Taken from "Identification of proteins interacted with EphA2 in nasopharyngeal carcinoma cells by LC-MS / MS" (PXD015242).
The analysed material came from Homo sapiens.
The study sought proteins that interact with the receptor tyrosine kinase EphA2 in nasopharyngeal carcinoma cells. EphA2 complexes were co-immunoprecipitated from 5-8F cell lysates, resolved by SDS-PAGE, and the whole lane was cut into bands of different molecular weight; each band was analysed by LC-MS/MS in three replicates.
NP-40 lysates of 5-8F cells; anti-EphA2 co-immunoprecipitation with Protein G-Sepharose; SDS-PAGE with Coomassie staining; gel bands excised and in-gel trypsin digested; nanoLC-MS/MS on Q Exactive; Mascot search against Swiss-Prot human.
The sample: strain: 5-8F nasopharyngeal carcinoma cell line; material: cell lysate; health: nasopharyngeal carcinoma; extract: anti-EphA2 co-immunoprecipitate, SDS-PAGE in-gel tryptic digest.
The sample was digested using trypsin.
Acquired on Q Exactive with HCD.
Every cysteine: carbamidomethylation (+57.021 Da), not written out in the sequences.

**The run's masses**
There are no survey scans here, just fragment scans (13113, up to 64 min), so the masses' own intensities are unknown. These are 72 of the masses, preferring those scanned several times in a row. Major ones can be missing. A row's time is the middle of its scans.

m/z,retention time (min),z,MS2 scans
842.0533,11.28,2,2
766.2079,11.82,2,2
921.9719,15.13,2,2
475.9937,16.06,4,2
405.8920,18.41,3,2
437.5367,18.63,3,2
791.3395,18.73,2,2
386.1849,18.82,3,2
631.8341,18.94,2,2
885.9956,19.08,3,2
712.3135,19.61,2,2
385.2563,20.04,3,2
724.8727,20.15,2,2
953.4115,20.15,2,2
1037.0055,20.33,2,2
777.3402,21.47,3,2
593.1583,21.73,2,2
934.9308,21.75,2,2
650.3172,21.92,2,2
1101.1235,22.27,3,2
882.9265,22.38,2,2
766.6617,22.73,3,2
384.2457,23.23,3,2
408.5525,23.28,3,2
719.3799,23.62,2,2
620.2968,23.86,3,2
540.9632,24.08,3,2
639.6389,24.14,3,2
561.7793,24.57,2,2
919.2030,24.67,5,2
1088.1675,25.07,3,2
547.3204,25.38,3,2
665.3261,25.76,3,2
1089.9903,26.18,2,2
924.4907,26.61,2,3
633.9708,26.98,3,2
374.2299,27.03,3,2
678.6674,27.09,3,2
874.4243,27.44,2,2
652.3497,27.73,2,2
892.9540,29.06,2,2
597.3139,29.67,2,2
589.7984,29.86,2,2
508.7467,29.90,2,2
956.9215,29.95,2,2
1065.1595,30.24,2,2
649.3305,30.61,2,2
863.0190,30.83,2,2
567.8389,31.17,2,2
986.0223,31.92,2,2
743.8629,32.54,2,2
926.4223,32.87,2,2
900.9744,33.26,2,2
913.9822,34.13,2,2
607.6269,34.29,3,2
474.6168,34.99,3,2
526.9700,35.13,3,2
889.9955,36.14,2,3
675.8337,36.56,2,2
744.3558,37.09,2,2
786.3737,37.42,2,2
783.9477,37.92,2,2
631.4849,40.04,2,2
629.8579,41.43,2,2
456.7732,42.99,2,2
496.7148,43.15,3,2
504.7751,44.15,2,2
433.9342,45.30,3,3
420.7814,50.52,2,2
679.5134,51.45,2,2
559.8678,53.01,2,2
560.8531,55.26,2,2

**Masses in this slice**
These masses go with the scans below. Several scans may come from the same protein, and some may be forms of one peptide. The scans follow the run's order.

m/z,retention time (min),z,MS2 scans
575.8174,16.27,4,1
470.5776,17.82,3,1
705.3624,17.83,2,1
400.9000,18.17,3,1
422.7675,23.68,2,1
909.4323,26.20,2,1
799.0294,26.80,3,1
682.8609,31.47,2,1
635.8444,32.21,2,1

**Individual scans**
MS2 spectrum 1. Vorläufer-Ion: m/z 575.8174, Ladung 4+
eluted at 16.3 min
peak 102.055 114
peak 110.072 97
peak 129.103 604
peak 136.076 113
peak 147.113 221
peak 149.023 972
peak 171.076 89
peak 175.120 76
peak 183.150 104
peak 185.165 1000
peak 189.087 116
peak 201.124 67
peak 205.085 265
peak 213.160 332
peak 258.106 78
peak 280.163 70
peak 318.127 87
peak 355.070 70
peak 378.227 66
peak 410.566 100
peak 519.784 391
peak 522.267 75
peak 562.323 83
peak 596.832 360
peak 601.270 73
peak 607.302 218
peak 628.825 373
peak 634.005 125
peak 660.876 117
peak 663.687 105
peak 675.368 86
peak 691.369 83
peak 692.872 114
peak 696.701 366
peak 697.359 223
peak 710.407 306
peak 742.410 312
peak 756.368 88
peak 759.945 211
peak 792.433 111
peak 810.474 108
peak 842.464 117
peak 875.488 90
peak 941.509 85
Interpretation: IVTSSETVVKPM(ox)TRPQAVNAR
Conf.: 90%
Peak assignments:
m/z 175.120: y1
m/z 628.825: y11²⁺
m/z 692.872: y12²⁺
m/z 742.410: y13²⁺
m/z 842.464: y15²⁺
m/z 634.005: y17³⁺
m/z 696.701: y19³⁺
m/z 213.160: b2
m/z 596.832: y11-CH4SO²⁺
m/z 660.876: y12-CH4SO²⁺
m/z 710.407: y13-CH4SO²⁺
m/z 810.474: y15-CH4SO²⁺
m/z 941.509: y17-H2O²⁺
m/z 562.323: b11-H2O²⁺
m/z 185.165: a2
m/z 318.127: int. SET
m/z 102.055: immonium E

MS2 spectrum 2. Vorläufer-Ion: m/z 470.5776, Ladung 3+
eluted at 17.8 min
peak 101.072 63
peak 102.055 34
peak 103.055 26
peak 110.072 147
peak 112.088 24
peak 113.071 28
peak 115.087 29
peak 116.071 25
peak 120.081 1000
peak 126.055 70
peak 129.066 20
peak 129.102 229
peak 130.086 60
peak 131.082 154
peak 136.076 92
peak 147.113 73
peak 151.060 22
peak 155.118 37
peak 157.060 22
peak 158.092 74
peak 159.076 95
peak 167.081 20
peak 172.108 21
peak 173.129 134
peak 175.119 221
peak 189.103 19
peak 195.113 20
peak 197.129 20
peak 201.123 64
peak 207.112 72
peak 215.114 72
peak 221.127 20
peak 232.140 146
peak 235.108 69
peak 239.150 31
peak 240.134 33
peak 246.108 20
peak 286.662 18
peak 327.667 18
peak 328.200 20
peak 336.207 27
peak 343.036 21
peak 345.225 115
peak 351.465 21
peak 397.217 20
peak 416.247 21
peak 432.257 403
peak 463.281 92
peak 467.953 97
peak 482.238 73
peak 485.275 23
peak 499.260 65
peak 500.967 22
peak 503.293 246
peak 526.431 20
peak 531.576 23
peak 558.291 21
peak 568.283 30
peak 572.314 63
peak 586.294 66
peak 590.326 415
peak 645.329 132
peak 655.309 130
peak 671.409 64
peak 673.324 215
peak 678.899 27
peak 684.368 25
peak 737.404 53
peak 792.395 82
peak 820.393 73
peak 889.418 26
Interpretation: VRNESSFSASLGR
Conf.: 99%
Peak assignments:
m/z 175.119: y1
m/z 232.140: y2
m/z 345.225: y3
m/z 432.257: y4
m/z 503.293: y5
m/z 590.326: y6
m/z 499.260: b4
m/z 586.294: b5
m/z 673.324: b6
m/z 820.393: b7
m/z 158.092: y1-NH3
m/z 215.114: y2-NH3
m/z 328.200: y3-NH3
m/z 572.314: y6-H2O
m/z 286.662: y6-H2O²⁺
m/z 239.150: b2-NH3
m/z 120.081: b2-NH3²⁺
m/z 482.238: b4-NH3
m/z 568.283: b5-H2O
m/z 889.418: b8-H2O
m/z 645.329: a6
m/z 792.395: a7
m/z 131.082: int. SA-CO
m/z 159.076: int. SA
m/z 173.129: int. SL-CO
m/z 201.123: int. SL
m/z 207.112: int. SF-CO
m/z 235.108: int. SF
m/z 246.108: int. SAS
m/z 102.055: immonium E
m/z 112.088: immonium R-NH3

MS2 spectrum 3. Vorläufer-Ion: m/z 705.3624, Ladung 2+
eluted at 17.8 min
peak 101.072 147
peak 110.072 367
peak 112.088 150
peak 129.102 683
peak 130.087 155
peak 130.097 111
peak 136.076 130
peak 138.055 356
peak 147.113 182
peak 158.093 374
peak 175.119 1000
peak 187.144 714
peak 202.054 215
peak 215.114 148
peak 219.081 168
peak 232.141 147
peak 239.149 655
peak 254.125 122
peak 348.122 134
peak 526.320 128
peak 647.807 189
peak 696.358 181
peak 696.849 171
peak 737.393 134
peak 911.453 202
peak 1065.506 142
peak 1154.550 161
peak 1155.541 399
Interpretation: VRNESSFSASLGR
Conf.: 99%
Peak assignments:
m/z 175.119: y1
m/z 232.141: y2
m/z 737.393: y7
m/z 911.453: y9
m/z 1154.550: y11
m/z 1065.506: b10
m/z 158.093: y1-NH3
m/z 215.114: y2-NH3
m/z 239.149: b2-NH3
m/z 696.358: p-H2O²⁺
m/z 696.849: p-NH3²⁺
m/z 112.088: immonium R-NH3

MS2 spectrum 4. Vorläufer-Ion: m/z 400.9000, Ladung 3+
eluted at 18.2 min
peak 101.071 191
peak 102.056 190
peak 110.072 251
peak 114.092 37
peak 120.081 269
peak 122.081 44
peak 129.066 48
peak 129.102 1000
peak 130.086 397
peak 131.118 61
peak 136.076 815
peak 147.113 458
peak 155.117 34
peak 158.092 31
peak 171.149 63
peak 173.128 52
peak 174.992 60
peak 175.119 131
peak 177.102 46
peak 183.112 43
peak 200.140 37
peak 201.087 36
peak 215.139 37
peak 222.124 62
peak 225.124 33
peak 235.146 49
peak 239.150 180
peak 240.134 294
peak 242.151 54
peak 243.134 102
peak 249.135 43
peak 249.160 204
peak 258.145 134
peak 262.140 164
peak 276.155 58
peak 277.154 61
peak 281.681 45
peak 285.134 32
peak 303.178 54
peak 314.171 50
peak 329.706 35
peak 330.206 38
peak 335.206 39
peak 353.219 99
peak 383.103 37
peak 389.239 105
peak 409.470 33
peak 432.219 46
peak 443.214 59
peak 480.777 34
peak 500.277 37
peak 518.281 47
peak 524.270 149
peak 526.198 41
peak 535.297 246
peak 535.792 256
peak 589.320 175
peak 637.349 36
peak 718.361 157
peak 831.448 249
Interpretation: IQKLEAELEK
Conf.: 99%
Peak assignments:
m/z 147.113: y1
m/z 276.155: y2
m/z 389.239: y3
m/z 518.281: y4
m/z 589.320: y5
m/z 718.361: y6
m/z 831.448: y7
m/z 242.151: b2
m/z 129.102: y1-H2O
m/z 130.086: y1-NH3
m/z 258.145: y2-H2O
m/z 500.277: y4-H2O
m/z 535.297: y9-H2O²⁺
m/z 535.792: y9-NH3²⁺
m/z 225.124: b2-NH3
m/z 353.219: b3-NH3
m/z 314.171: int. LEA
m/z 443.214: int. LEAE
m/z 101.071: immonium Q
m/z 102.056: immonium E

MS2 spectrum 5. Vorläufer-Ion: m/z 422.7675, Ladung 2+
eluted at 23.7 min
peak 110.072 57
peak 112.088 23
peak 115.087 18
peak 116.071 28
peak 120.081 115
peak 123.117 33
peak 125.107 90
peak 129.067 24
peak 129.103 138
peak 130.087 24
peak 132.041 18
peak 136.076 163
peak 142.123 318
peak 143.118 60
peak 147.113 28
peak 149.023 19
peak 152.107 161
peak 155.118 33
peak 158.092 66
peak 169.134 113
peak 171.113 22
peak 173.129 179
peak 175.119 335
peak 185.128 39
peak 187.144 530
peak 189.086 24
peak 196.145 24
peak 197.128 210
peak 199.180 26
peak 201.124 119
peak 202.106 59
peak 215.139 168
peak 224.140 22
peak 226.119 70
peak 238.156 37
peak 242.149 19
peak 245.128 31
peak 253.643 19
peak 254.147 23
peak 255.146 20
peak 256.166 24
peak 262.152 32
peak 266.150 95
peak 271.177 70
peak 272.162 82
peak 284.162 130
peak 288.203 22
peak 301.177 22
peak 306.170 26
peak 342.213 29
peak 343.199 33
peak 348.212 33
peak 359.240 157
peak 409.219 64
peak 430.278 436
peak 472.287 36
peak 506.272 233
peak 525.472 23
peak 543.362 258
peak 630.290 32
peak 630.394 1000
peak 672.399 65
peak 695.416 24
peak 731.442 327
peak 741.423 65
Interpretation: LTSLAALR
Conf.: 99%
Peak assignments:
m/z 175.119: y1
m/z 288.203: y2
m/z 359.240: y3
m/z 430.278: y4
m/z 543.362: y5
m/z 630.394: y6
m/z 731.442: y7
m/z 215.139: b2
m/z 158.092: y1-NH3
m/z 271.177: y2-NH3
m/z 342.213: y3-NH3
m/z 197.128: b2-H2O
m/z 284.162: b3-H2O
m/z 187.144: a2
m/z 173.129: int. SL-CO
m/z 185.128: int. LA
m/z 189.086: int. TS
m/z 201.124: int. SL
m/z 256.166: int. LAA
m/z 272.162: int. SLA
m/z 343.199: int. SLAA
m/z 112.088: immonium R-NH3

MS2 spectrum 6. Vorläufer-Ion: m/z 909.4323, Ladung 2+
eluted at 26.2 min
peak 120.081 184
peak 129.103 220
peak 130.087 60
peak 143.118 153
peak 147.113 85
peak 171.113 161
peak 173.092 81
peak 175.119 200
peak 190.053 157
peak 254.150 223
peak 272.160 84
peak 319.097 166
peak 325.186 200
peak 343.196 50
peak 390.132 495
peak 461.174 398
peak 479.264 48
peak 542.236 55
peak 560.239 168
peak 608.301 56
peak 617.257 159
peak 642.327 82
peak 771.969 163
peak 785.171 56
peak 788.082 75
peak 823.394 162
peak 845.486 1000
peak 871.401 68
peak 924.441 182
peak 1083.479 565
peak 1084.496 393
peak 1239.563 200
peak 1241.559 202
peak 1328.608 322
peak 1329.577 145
Interpretation: AVTAFSSTETGSAEQGFK
Conf.: 99%
Peak assignments:
m/z 147.113: y1
m/z 479.264: y4
m/z 608.301: y5
m/z 823.394: y8
m/z 924.441: y9
m/z 1241.559: y12
m/z 1328.608: y13
m/z 171.113: b2
m/z 272.160: b3
m/z 343.196: b4
m/z 129.103: y1-H2O
m/z 130.087: y1-NH3
m/z 254.150: b3-H2O
m/z 325.186: b4-H2O
m/z 143.118: a2
m/z 120.081: immonium F

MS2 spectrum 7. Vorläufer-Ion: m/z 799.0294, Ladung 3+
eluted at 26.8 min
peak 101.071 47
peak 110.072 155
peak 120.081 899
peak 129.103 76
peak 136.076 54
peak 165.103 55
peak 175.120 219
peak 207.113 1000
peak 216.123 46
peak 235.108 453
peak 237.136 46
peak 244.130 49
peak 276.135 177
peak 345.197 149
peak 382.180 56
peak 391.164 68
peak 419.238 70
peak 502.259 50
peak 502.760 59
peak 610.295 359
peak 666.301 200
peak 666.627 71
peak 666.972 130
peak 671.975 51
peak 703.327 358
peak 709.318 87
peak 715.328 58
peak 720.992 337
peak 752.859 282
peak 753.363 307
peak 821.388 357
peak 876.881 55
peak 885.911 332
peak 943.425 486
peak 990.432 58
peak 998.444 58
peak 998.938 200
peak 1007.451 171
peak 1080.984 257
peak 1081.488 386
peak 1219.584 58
Interpretation: SFFQDEHVADSENAENRPFR
Conf.: 99%
Peak assignments:
m/z 175.120: y1
m/z 419.238: y3
m/z 345.197: y5²⁺
m/z 502.259: y8²⁺
m/z 1219.584: y10
m/z 610.295: y10²⁺
m/z 703.327: y12²⁺
m/z 752.859: y13²⁺
m/z 821.388: y14²⁺
m/z 885.911: y15²⁺
m/z 943.425: y16²⁺
m/z 1007.451: y17²⁺
m/z 671.975: y17³⁺
m/z 1080.984: y18²⁺
m/z 720.992: y18³⁺
m/z 235.108: b2
m/z 382.180: b3
m/z 990.432: b8
m/z 998.444: y17-H2O²⁺
m/z 998.938: y17-NH3²⁺
m/z 207.113: a2
m/z 237.136: int. HV
m/z 276.135: int. FQ
m/z 391.164: int. FQD
m/z 101.071: immonium Q
m/z 110.072: immonium H
m/z 120.081: immonium F
m/z 502.760: y8²⁺ M+1
m/z 753.363: y13²⁺ M+1
m/z 1081.488: y18²⁺ M+1

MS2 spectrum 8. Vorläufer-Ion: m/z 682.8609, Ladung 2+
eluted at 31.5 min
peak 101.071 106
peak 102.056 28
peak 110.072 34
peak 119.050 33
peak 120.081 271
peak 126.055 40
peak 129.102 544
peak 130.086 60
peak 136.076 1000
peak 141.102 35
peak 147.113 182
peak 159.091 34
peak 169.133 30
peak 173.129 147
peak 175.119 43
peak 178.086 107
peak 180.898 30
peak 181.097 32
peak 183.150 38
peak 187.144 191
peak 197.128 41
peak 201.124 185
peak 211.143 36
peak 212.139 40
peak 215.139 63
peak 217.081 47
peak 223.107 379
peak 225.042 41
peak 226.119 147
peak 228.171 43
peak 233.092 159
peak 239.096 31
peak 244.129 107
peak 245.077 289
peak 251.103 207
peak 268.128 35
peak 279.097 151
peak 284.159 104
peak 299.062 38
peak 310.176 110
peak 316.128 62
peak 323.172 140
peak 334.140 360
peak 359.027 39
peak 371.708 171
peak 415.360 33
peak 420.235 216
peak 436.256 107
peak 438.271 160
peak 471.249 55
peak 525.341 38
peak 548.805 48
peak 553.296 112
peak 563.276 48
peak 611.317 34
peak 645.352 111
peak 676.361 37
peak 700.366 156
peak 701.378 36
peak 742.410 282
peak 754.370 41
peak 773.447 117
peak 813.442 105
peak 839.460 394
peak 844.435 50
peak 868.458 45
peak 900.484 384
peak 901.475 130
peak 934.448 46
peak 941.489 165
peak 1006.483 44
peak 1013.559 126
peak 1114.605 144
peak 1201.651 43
Interpretation: YSTLSLFDKYK
Conf.: 99%
Peak assignments:
m/z 147.113: y1
m/z 310.176: y2
m/z 438.271: y3
m/z 553.296: y4
m/z 700.366: y5
m/z 813.442: y6
m/z 900.484: y7
m/z 1013.559: y8
m/z 1114.605: y9
m/z 1201.651: y10
m/z 251.103: b2
m/z 129.102: y1-H2O
m/z 130.086: y1-NH3
m/z 548.805: y9-H2O²⁺
m/z 233.092: b2-H2O
m/z 334.140: b3-H2O
m/z 223.107: a2
m/z 173.129: int. LS-CO
m/z 187.144: int. TL-CO
m/z 197.128: int. TL-H2O
m/z 201.124: int. LS
m/z 215.139: int. TL
m/z 244.129: int. DK
m/z 120.081: immonium F
m/z 136.076: immonium Y

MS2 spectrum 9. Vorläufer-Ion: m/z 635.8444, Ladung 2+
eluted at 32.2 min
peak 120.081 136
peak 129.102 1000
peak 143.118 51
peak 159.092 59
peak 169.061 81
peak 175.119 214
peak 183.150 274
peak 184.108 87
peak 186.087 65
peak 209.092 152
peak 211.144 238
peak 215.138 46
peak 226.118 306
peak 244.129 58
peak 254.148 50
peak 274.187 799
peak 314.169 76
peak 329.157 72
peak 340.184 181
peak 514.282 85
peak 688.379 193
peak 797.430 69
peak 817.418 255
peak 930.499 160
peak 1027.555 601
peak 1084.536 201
Interpretation: DKPLELWDVR
Conf.: 99%
Peak assignments:
m/z 175.119: y1
m/z 274.187: y2
m/z 688.379: y5
m/z 817.418: y6
m/z 930.499: y7
m/z 1027.555: y8
m/z 514.282: y8²⁺
m/z 244.129: b2
m/z 226.118: b2-H2O
m/z 340.184: b6-NH3²⁺
m/z 183.150: int. PL-CO
m/z 211.144: int. PL
m/z 159.092: immonium W

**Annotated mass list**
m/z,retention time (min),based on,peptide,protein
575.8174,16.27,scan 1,IVTSSETVVKPM(ox)TRPQAVNAR,MYO5C
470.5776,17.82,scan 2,VRNESSFSASLGR,PRRC2B
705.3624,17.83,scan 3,VRNESSFSASLGR,PRRC2B
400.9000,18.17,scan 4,IQKLEAELEK,MYO5C
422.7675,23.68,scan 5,LTSLAALR,MYO5C
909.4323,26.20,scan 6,AVTAFSSTETGSAEQGFK,PRRC2B
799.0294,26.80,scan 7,SFFQDEHVADSENAENRPFR,PRRC2B
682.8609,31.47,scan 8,YSTLSLFDKYK,PRRC2B
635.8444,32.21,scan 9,DKPLELWDVR,WDR11

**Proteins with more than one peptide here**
- Scans 1, 4 and 5: 3 peptides of Unconventional myosin-Vc (MYO5C, Q9NQX4). These scans cover residues 378-398, 912-919 and 926-935 of its 1742 residues.
- Scans 2, 3, 6, 7 and 8: 4 peptides of Protein PRRC2B (PRRC2B, Q5JSZ5). These scans cover residues 18-28, 774-786, 1281-1300 and 1648-1665 of its 2229 residues.